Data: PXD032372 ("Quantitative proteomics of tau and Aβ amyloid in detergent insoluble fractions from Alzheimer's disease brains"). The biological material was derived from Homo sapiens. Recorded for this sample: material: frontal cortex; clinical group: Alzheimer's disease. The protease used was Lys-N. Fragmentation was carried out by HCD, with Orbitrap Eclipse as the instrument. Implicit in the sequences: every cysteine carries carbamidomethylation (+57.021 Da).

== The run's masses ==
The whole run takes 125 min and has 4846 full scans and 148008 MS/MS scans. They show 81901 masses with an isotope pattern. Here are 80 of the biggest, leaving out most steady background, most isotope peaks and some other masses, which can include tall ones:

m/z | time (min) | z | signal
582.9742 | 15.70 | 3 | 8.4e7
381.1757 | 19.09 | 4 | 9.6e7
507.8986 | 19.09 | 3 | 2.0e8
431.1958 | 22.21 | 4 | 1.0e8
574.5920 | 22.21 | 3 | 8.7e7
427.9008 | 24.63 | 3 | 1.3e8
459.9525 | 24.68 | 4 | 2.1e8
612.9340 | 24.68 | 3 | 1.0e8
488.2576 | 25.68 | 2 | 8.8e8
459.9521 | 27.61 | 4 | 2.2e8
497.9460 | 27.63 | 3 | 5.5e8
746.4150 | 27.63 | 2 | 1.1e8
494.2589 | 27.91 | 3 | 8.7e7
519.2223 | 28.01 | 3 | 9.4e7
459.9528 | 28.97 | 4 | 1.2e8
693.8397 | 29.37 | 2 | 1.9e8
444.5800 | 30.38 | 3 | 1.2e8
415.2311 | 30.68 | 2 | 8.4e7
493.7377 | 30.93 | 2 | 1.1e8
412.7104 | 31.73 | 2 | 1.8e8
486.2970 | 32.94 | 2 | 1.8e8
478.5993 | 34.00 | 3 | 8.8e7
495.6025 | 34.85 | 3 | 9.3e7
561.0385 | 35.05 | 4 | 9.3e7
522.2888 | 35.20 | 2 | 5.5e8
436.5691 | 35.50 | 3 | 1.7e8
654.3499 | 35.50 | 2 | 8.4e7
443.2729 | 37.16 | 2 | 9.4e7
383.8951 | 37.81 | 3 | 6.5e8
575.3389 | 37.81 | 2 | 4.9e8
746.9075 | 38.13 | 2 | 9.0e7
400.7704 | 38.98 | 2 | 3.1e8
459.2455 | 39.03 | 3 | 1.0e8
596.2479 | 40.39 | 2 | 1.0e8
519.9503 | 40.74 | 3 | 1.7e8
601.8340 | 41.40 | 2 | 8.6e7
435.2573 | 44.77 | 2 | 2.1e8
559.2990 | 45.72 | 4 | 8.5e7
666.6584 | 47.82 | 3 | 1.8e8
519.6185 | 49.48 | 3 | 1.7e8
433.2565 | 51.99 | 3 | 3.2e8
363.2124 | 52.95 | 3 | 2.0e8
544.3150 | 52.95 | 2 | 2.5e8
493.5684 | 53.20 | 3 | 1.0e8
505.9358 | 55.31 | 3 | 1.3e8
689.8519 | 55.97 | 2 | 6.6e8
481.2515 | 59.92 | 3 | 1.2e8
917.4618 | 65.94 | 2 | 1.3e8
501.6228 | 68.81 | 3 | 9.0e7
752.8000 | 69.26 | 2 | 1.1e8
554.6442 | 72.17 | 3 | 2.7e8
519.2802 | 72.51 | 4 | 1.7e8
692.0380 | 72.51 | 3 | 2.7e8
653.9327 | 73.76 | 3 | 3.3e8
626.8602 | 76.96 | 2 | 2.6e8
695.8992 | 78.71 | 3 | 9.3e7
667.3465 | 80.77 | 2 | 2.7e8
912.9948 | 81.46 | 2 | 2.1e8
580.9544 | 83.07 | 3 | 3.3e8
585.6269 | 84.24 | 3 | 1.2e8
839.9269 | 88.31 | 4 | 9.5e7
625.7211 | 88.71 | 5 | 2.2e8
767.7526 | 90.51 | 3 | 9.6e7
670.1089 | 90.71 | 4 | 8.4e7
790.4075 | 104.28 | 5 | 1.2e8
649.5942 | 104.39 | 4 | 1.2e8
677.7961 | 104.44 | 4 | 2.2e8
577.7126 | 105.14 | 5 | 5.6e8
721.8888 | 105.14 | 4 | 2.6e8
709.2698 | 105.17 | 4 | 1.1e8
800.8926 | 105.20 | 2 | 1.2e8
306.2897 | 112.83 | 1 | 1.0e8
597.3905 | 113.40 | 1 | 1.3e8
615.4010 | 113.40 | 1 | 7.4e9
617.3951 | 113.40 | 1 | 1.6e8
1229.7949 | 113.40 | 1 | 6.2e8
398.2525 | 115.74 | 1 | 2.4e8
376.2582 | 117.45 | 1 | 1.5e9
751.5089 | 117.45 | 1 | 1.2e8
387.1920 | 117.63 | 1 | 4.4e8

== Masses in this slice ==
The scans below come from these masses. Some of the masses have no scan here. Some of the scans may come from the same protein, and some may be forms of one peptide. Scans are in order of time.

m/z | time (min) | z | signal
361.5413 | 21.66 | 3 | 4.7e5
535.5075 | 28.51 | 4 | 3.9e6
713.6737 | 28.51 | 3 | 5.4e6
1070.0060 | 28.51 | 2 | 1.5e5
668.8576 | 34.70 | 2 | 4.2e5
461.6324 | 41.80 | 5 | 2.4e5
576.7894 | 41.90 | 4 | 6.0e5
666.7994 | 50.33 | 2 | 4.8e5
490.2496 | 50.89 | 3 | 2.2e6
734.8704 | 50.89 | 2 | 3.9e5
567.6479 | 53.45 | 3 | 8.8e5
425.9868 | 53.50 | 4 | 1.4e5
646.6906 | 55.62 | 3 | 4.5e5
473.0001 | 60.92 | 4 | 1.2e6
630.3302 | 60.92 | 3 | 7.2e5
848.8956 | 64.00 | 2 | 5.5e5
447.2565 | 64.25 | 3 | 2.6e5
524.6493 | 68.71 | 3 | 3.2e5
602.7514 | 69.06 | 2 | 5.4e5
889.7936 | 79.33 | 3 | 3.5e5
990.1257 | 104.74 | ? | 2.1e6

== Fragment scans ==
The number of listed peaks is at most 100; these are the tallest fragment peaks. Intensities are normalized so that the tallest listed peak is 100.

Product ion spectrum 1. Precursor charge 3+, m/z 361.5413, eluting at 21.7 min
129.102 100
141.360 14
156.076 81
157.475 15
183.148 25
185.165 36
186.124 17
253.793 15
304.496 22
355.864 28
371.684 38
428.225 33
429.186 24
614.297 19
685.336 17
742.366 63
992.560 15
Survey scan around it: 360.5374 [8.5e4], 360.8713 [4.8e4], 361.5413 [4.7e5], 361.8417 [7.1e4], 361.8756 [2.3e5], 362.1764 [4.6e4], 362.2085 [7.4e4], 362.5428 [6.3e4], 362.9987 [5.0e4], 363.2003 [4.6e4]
Match: KVIGAGKSWH (0.99)
Source protein: Cysteine and glycine-rich protein 1 (CSRP1, P21291)
Peaks accounted for:
156.076 → y1
429.186 → y3
614.297 → y5
685.336 → y6
742.366 → y7
371.684 → y7^2
428.225 → y8^2
355.864 → precursor-NH3^3
186.124 → internal-GK

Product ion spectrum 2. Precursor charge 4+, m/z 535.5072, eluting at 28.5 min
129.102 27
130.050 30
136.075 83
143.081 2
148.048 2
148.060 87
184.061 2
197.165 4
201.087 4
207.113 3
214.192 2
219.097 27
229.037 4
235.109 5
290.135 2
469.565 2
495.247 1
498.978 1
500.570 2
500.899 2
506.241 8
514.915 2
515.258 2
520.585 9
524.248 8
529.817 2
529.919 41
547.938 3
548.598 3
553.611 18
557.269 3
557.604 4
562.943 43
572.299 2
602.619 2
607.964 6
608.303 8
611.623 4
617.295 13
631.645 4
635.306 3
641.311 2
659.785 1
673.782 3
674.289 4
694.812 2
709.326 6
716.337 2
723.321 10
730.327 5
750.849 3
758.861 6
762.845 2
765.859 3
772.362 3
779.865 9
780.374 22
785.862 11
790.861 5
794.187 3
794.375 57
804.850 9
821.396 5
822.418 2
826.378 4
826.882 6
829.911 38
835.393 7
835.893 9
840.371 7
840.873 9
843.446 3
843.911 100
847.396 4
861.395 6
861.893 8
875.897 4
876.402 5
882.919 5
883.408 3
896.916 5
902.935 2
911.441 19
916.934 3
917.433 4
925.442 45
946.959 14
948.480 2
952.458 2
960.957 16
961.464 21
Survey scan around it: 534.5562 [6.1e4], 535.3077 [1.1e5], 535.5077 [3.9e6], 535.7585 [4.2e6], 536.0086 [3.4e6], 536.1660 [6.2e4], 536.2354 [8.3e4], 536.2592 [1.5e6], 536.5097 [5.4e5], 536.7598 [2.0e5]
Match: KIGGSERCPRCSQAVYAAE (0.90)
Source protein: Cysteine and glycine-rich protein 1 (CSRP1, P21291)
Peaks accounted for:
148.060 → y1
219.097 → y2
290.135 → y3
572.299 → b6
758.861 → b13^2
506.241 → b13^3
794.375 → b14^2
529.919 → b14^3
843.911 → b15^2
562.943 → b15^3
925.442 → b16^2
617.295 → b16^3
960.957 → b17^2
130.050 → y1-H2O
201.087 → y2-H2O
840.371 → y14-NH3^2
785.862 → b14-NH3^2
835.393 → b15-NH3^2
916.934 → b16-NH3^2
214.192 → a2
143.081 → internal-AA
207.113 → internal-YA-CO
235.109 → internal-YA
136.075 → Y immonium
835.893 → b15-NH3^2 13C
840.873 → y14-NH3^2 13C
917.433 → b16-NH3^2 13C
961.464 → b17^2 13C

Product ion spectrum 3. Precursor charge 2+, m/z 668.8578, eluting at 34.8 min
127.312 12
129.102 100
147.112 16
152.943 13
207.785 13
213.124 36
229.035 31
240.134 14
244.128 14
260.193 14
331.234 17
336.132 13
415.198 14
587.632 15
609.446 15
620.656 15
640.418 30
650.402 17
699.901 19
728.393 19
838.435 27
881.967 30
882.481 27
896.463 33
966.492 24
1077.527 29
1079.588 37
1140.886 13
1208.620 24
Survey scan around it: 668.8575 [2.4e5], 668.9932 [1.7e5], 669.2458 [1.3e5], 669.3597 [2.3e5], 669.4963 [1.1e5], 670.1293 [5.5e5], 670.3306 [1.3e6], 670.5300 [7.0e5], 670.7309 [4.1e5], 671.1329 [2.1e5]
Match: KELQTQYDALK (0.99)
Source protein: Unconventional myosin-XVIIIa (MYO18A, Q92614)
Peaks accounted for:
147.112 → y1
260.193 → y2
331.234 → y3
838.435 → y7
966.492 → y8
1079.588 → y9
1208.620 → y10
728.393 → b6
1077.527 → b9
129.102 → y1-H2O
240.134 → b2-H2O

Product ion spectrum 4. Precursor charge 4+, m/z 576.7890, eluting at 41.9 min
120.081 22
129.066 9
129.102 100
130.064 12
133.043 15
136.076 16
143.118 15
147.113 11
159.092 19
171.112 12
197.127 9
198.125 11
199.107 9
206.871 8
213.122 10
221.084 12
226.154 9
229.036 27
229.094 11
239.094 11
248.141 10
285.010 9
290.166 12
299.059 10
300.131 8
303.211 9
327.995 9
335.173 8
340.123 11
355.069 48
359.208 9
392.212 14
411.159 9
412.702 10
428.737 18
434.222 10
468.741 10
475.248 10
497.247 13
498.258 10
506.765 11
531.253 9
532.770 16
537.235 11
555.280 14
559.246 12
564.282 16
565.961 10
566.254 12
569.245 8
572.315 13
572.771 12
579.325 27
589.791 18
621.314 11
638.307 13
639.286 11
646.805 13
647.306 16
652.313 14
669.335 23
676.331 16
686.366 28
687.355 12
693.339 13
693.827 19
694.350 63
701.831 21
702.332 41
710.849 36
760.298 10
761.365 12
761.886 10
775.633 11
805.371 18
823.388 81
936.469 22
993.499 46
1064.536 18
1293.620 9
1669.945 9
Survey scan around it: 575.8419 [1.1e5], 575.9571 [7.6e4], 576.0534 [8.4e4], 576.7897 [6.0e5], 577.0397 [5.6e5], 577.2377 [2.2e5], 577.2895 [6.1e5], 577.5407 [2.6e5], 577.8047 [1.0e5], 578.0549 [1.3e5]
Match: KKWENPTQNNAGLEDFERK (0.99)
Source protein: cAMP-dependent protein kinase catalytic subunit beta (PRKACB, P22694)
Peaks accounted for:
147.113 → y1
303.211 → y2
579.325 → y4
290.166 → y4^2
694.350 → y5
823.388 → y6
936.469 → y7
468.741 → y7^2
993.499 → y8
497.247 → y8^2
1064.536 → y9
532.770 → y9^2
589.791 → y10^2
646.805 → y11^2
710.849 → y12^2
761.365 → y13^2
129.102 → b2^2
572.315 → b4
686.366 → b5
392.212 → b6^2
506.765 → b8^2
676.331 → y5-H2O
805.371 → y6-H2O
638.307 → y11-NH3^2
701.831 → y12-H2O^2
702.332 → y12-NH3^2
669.335 → b5-NH3
335.173 → b5-NH3^2
434.222 → b7-NH3^2
498.258 → b8-NH3^2
555.280 → b9-NH3^2
1293.620 → b11-H2O
129.066 → internal-AG
143.118 → internal-GL-CO
171.112 → internal-GL
199.107 → internal-PT
229.094 → internal-NN
300.131 → internal-NNA
120.081 → F immonium
159.092 → W immonium
647.306 → y11^2 13C

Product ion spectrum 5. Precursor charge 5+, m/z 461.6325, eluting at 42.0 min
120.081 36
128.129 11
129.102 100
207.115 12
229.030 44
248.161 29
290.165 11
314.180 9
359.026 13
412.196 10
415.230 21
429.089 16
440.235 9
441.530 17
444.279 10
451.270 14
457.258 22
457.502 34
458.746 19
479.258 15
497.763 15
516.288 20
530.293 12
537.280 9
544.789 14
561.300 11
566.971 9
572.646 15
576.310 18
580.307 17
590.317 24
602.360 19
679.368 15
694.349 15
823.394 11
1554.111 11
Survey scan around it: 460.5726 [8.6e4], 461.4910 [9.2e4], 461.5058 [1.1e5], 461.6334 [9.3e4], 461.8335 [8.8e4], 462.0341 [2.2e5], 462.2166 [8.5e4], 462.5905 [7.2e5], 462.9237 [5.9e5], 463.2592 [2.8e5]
Same neutral mass as scan 4, in a different charge state and at about the same time. Recurring here: scan 4's b2^2, y4^2, y5 and y6.
Match: KKWENPTQNNAGLEDFERK (0.60)
Source protein: cAMP-dependent protein kinase catalytic subunit beta (PRKACB, P22694), if the peptide is right
Peaks accounted for:
290.165 → y4^2
694.349 → y5
823.394 → y6
412.196 → y6^2
129.102 → b2^2
415.230 → y3-NH3
497.763 → b8-H2O^2
120.081 → F immonium

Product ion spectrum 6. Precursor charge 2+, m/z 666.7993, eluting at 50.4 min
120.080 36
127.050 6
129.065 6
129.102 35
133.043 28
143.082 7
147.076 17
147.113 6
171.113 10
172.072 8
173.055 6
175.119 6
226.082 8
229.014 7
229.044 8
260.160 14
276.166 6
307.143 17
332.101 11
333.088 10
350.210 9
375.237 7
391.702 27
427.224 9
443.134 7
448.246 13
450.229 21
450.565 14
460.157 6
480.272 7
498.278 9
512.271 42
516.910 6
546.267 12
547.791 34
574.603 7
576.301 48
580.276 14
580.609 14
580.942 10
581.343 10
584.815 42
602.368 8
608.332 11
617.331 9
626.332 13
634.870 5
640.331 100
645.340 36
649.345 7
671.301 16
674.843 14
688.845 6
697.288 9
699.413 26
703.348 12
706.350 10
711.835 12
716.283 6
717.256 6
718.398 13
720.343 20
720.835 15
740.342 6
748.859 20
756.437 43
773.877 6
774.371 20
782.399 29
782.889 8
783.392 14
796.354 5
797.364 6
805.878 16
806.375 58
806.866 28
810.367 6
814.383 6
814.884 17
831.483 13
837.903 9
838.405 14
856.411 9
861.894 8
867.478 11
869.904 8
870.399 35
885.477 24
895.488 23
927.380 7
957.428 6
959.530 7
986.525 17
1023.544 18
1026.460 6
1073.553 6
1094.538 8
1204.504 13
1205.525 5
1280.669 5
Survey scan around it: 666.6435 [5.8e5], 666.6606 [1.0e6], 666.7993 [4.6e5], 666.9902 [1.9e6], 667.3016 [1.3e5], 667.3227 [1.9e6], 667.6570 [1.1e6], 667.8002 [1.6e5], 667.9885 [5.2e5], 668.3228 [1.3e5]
Match: KSCFLCMVCK (0.90)
Source protein: Cysteine and glycine-rich protein 1 (CSRP1, P21291)
Peaks accounted for:
147.113 → y1
307.143 → y2
697.288 → y5
810.367 → y6
957.428 → y7
1204.504 → y9
796.354 → b6
927.380 → b7
1026.460 → b8
129.102 → y1-H2O
120.080 → F immonium
133.043 → C(cam) immonium
Probably mixed in: M(ox)REIVHIQAGQCGNQIGA [z=3] - y2 147.076, y3 260.160, b5 645.340, b6 782.399, b7 895.488, b8 1023.544

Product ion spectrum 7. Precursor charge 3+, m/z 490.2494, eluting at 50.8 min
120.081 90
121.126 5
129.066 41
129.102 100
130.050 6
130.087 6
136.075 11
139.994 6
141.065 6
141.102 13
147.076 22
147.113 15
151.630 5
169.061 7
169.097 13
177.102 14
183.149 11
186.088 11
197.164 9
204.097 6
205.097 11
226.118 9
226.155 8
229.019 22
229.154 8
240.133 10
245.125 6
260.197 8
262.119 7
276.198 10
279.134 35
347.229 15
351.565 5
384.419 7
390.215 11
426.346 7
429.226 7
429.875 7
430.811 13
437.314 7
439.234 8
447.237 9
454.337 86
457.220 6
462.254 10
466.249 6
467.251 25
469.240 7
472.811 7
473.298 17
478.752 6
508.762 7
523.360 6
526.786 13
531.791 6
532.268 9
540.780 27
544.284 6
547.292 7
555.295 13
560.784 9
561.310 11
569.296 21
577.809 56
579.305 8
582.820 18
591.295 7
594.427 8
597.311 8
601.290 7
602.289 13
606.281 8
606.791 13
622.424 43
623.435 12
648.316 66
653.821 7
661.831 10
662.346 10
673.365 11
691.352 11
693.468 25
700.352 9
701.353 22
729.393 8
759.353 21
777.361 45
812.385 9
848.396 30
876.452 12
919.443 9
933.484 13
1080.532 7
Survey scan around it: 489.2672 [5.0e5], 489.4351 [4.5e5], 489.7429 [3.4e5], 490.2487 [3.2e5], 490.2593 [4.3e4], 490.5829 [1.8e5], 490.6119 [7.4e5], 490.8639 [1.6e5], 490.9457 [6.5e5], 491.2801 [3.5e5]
Match: KNFGPKGFGFGQGAG (0.99)
Source protein: Cysteine and glycine-rich protein 1 (CSRP1, P21291)
Peaks accounted for:
147.076 → y2
204.097 → y3
390.215 → b3
447.237 → b4
544.284 → b5
729.393 → b7
933.484 → b9
467.251 → b9^2
540.780 → b10^2
569.296 → b11^2
661.831 → b13^2
129.066 → y2-H2O
186.088 → y3-H2O
226.118 → b2-NH3
429.226 → b4-H2O
532.268 → b10-NH3^2
560.784 → b11-NH3^2
120.081 → F immonium

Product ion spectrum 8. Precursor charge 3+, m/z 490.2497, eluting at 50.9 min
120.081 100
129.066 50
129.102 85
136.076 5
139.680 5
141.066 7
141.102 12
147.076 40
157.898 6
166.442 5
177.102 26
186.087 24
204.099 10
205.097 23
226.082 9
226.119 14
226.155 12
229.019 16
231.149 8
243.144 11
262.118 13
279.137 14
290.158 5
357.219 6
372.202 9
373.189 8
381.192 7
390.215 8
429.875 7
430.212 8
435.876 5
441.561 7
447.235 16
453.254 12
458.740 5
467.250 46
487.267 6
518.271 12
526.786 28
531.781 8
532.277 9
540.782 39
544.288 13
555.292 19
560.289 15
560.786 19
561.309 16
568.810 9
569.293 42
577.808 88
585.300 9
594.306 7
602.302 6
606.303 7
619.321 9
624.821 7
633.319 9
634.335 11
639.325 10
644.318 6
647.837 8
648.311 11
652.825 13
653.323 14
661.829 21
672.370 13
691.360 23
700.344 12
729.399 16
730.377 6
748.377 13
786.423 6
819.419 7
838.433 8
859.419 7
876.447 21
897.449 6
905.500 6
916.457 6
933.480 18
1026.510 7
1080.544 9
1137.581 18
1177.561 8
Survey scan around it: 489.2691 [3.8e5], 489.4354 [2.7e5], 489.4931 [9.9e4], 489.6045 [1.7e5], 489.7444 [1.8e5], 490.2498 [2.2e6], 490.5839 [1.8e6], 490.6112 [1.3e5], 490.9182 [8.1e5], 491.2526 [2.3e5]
The same precursor as scan 7 and at about the same time. Recurring here: that scan's b7, b9, b9^2, b10^2, b11^2, b13^2, y2 and y3.
Match: KNFGPKGFGFGQGAG (0.99)
Source protein: Cysteine and glycine-rich protein 1 (CSRP1, P21291)
Peaks accounted for:
147.076 → y2
204.099 → y3
243.144 → b2
390.215 → b3
447.235 → b4
544.288 → b5
672.370 → b6
729.399 → b7
933.480 → b9
467.250 → b9^2
1080.544 → b10
540.782 → b10^2
1137.581 → b11
569.293 → b11^2
633.319 → b12^2
661.829 → b13^2
129.066 → y2-H2O
186.087 → y3-H2O
226.119 → b2-NH3
372.202 → b3-H2O
373.189 → b3-NH3
430.212 → b4-NH3
916.457 → b9-NH3
458.740 → b9-NH3^2
531.781 → b10-H2O^2
532.277 → b10-NH3^2
560.289 → b11-H2O^2
560.786 → b11-NH3^2
624.821 → b12-NH3^2
652.825 → b13-H2O^2
653.323 → b13-NH3^2
905.500 → a9
177.102 → internal-FG-CO
205.097 → internal-FG
226.155 → internal-PK
262.118 → internal-NF
487.267 → internal-PKGFG
634.335 → internal-PKGFGF
120.081 → F immonium

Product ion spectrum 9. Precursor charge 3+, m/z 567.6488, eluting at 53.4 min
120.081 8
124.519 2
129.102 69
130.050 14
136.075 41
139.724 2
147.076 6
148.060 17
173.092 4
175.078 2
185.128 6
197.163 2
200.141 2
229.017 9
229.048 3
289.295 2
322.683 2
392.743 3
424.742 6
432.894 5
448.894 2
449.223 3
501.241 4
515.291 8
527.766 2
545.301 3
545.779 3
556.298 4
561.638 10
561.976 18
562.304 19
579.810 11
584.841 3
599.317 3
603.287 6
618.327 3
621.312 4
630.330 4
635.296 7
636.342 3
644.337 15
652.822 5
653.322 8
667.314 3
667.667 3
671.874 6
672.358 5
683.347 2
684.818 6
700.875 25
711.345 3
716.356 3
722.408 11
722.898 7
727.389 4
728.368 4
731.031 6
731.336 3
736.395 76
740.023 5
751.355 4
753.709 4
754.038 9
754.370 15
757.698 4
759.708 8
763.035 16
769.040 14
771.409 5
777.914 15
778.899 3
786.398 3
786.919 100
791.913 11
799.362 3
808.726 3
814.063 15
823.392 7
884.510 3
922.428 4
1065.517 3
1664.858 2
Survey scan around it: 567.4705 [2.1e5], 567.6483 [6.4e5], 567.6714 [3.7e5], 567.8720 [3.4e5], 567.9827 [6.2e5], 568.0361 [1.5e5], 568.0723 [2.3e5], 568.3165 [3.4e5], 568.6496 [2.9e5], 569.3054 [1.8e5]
Match: KTALEEQLSRLQRE (0.99)
Source protein: Unconventional myosin-XVIIIa (MYO18A, Q92614)
Peaks accounted for:
148.060 → y1
545.301 → y4
515.291 → y8^2
579.810 → y9^2
644.337 → y10^2
700.875 → y11^2
736.395 → y12^2
786.919 → y13^2
672.358 → b6
130.050 → y1-H2O
771.409 → y6-NH3
727.389 → y12-H2O^2
777.914 → y13-H2O^2
561.638 → precursor-H2O^3
561.976 → precursor-NH3^3
173.092 → internal-TA
185.128 → internal-AL

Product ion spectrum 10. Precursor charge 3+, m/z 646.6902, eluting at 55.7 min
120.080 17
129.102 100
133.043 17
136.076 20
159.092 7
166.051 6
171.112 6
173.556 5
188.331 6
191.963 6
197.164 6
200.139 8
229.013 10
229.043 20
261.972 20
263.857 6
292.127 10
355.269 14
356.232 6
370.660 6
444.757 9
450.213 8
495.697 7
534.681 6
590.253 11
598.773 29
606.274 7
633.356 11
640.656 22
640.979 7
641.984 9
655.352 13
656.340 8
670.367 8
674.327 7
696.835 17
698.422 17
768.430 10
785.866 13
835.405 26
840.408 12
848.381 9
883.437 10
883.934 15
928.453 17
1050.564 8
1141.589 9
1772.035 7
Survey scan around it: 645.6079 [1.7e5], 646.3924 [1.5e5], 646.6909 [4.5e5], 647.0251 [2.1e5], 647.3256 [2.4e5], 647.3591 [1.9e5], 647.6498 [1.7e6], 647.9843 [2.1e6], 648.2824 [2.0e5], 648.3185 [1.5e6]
Match: KQLTNLVNVCLGSHINK (0.90)
Source protein: Syndetin (VPS50, Q96JG6)
Peaks accounted for:
655.352 → y6
768.430 → y7
928.453 → y8
1141.589 → y10
698.422 → b6
129.102 → y1-H2O
356.232 → y3-H2O
120.080 → b2-H2O^2
633.356 → b11-H2O^2
133.043 → C(cam) immonium

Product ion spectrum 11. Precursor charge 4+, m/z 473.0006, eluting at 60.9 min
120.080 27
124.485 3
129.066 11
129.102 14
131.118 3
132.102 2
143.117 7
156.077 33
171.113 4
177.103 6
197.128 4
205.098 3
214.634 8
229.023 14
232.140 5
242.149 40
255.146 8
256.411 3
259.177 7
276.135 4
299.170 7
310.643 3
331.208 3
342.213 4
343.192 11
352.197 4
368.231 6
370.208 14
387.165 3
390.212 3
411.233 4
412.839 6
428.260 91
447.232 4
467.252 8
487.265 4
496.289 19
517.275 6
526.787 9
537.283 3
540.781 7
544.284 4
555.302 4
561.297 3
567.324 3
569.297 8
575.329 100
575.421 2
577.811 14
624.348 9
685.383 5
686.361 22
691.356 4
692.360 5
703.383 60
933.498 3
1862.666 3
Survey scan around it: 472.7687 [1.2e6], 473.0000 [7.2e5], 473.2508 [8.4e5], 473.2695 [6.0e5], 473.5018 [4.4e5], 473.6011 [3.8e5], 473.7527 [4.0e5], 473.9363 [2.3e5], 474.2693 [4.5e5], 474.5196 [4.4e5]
Compared with scan 8, the neutral mass is about 420.25 Da heavier. Shared peaks include scan 8's b3, b4, b5, b9, b9^2, b10^2 and b11^2. Shifted by that mass: that scan's y2 to 567.324 (y6 here), y3 to 624.348 (y7 here).
Match: KNFGPKGFGFGQGAGALVH (0.99)
Source protein: Cysteine and glycine-rich protein 1 (CSRP1, P21291)
Peaks accounted for:
156.077 → y1
255.146 → y2
368.231 → y3
496.289 → y5
567.324 → y6
624.348 → y7
390.212 → b3
447.232 → b4
544.284 → b5
933.498 → b9
467.252 → b9^2
540.781 → b10^2
569.297 → b11^2
242.149 → internal-GAL
487.265 → internal-PKGFG
120.080 → F immonium

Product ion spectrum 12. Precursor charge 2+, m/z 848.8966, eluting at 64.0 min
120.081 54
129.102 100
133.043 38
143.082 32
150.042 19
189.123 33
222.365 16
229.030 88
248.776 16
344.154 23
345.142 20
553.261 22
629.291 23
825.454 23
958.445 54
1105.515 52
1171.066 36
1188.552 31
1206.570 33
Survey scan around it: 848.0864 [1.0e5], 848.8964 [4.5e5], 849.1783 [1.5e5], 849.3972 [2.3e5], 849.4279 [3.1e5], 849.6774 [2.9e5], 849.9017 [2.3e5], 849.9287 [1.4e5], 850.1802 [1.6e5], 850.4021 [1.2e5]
Match: KNQLEESEFTCAAAV (0.90)
Source protein: Unconventional myosin-XVIIIa (MYO18A, Q92614)
Peaks accounted for:
189.123 → y2
958.445 → b8
1105.515 → b9
553.261 → b9^2
1206.570 → b10
1188.552 → b10-H2O
120.081 → F immonium
133.043 → C(cam) immonium

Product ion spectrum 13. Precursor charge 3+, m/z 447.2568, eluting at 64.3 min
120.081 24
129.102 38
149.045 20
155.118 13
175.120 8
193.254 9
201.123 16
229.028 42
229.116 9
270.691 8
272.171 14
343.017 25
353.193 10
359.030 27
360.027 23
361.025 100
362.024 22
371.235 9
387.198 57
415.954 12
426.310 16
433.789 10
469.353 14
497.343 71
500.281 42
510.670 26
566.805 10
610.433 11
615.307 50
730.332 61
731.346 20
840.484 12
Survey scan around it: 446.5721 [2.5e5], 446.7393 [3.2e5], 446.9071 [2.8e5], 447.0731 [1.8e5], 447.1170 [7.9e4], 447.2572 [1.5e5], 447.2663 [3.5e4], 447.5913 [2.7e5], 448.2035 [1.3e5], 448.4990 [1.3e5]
Match: KLLAAIDDIDRP (0.99)
Source protein: Syndetin (VPS50, Q96JG6)
Peaks accounted for:
272.171 → y2
387.198 → y3
500.281 → y4
615.307 → y5
730.332 → y6
426.310 → b4
497.343 → b5
610.433 → b6
840.484 → b8
201.123 → internal-ID-CO
229.116 → internal-ID

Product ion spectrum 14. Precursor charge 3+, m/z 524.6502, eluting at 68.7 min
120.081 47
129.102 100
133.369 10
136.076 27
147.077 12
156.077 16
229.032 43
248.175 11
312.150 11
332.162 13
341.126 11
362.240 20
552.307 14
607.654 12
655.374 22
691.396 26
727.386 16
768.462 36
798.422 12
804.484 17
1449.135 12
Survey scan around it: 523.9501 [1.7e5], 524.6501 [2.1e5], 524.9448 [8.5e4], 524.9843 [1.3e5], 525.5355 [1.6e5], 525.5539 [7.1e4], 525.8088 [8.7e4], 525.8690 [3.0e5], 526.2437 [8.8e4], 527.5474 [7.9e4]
Match: KLQVDALIDTIKKS (0.90)
Source protein: Unconventional myosin-XVIIIa (MYO18A, Q92614)
Peaks accounted for:
362.240 → y3
691.396 → y6
804.484 → y7
655.374 → b6
768.462 → b7

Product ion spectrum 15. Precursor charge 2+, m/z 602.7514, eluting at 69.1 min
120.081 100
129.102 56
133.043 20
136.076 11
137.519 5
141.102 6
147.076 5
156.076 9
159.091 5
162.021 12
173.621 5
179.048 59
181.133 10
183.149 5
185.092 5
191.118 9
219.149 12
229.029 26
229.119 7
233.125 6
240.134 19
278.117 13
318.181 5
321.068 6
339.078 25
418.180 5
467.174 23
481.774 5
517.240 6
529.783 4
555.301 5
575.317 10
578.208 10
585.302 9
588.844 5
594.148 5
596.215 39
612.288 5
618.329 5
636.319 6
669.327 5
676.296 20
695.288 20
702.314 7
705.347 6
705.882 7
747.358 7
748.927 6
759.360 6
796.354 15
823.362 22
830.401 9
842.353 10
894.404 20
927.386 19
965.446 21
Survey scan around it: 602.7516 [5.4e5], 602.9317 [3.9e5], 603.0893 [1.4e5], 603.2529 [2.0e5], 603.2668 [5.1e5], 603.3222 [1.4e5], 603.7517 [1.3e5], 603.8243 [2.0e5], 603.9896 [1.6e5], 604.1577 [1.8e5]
Relative to scan 6, this peptide measures about 128.10 Da lighter. Recurring here: scan 6's b6 and b7. Moved by the same mass: that scan's y2 to 179.048 (y1 here).
Match: KSCFLCMVC (0.99)
Source protein: Cysteine and glycine-rich protein 1 (CSRP1, P21291)
Peaks accounted for:
179.048 → y1
278.117 → y2
636.319 → b5
796.354 → b6
927.386 → b7
120.081 → F immonium
133.043 → C(cam) immonium
Probably mixed in: KAVM(ox)DDFAAFVEKCC [z=3] - y2 339.078, y3 467.174, y4 596.215, b6 676.296, y5 695.288, b7 823.362, y6 842.353, b8 894.404, b9 965.446

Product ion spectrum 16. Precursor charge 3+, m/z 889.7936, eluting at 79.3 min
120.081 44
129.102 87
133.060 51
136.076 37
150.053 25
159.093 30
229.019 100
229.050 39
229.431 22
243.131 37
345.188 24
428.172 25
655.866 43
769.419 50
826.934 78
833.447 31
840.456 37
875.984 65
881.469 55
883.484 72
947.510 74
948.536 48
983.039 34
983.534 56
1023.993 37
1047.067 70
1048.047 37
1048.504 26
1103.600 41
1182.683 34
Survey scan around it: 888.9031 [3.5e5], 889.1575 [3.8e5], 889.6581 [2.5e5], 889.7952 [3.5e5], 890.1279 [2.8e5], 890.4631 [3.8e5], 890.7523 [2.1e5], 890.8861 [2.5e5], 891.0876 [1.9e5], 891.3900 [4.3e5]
Match: KAAVAQASRDLAQINDLQAQLEEAN (0.90)
Source protein: Unconventional myosin-XVIIIa (MYO18A, Q92614)
Peaks accounted for:
133.060 → y1
655.866 → b13^2
769.419 → b15^2
826.934 → b16^2
883.484 → b17^2
947.510 → b18^2
983.039 → b19^2
1047.067 → b20^2
1103.600 → b21^2
983.534 → b19^2 13C

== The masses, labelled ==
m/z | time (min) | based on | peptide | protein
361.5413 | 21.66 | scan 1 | KVIGAGKSWH | CSRP1
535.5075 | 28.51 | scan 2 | KIGGSERCPRCSQAVYAAE | CSRP1
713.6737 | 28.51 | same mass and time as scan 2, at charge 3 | KIGGSERCPRCSQAVYAAE | CSRP1
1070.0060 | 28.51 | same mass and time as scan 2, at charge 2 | KIGGSERCPRCSQAVYAAE | CSRP1
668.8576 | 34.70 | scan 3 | KELQTQYDALK | MYO18A
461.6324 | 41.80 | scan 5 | KKWENPTQNNAGLEDFERK (uncertain) | PRKACB, if the peptide is right
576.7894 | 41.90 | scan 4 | KKWENPTQNNAGLEDFERK | PRKACB
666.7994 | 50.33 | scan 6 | KSCFLCMVCK | CSRP1
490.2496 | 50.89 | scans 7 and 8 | KNFGPKGFGFGQGAG | CSRP1
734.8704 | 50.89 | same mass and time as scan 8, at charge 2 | KNFGPKGFGFGQGAG | CSRP1
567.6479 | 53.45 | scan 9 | KTALEEQLSRLQRE | MYO18A
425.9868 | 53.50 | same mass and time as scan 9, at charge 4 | KTALEEQLSRLQRE | MYO18A
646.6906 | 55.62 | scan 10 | KQLTNLVNVCLGSHINK | VPS50
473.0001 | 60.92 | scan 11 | KNFGPKGFGFGQGAGALVH | CSRP1
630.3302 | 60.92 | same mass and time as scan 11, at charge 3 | KNFGPKGFGFGQGAGALVH | CSRP1
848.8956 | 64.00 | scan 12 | KNQLEESEFTCAAAV | MYO18A
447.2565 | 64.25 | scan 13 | KLLAAIDDIDRP | VPS50
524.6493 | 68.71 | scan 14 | KLQVDALIDTIKKS | MYO18A
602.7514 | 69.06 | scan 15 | KSCFLCMVC | CSRP1
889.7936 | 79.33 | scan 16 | KAAVAQASRDLAQINDLQAQLEEAN | MYO18A
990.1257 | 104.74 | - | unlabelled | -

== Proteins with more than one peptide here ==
- Scans 1, 2, 6, 7, 8, 11 and 15: 6 peptides of Cysteine and glycine-rich protein 1 (CSRP1, P21291). These scans cover residues 32-41, 112-140 and 173-191 of its 193 residues.
- Scans 3, 9, 12, 14 and 16: 5 peptides of Unconventional myosin-XVIIIa (MYO18A, Q92614). These scans cover residues 1026-1039, 1327-1337, 1689-1703, 1727-1740 and 1763-1787 of its 2054 residues.
- Scans 10 and 13: 2 peptides of Syndetin (VPS50, Q96JG6). These scans cover residues 930-946 and 951-962 of its 964 residues.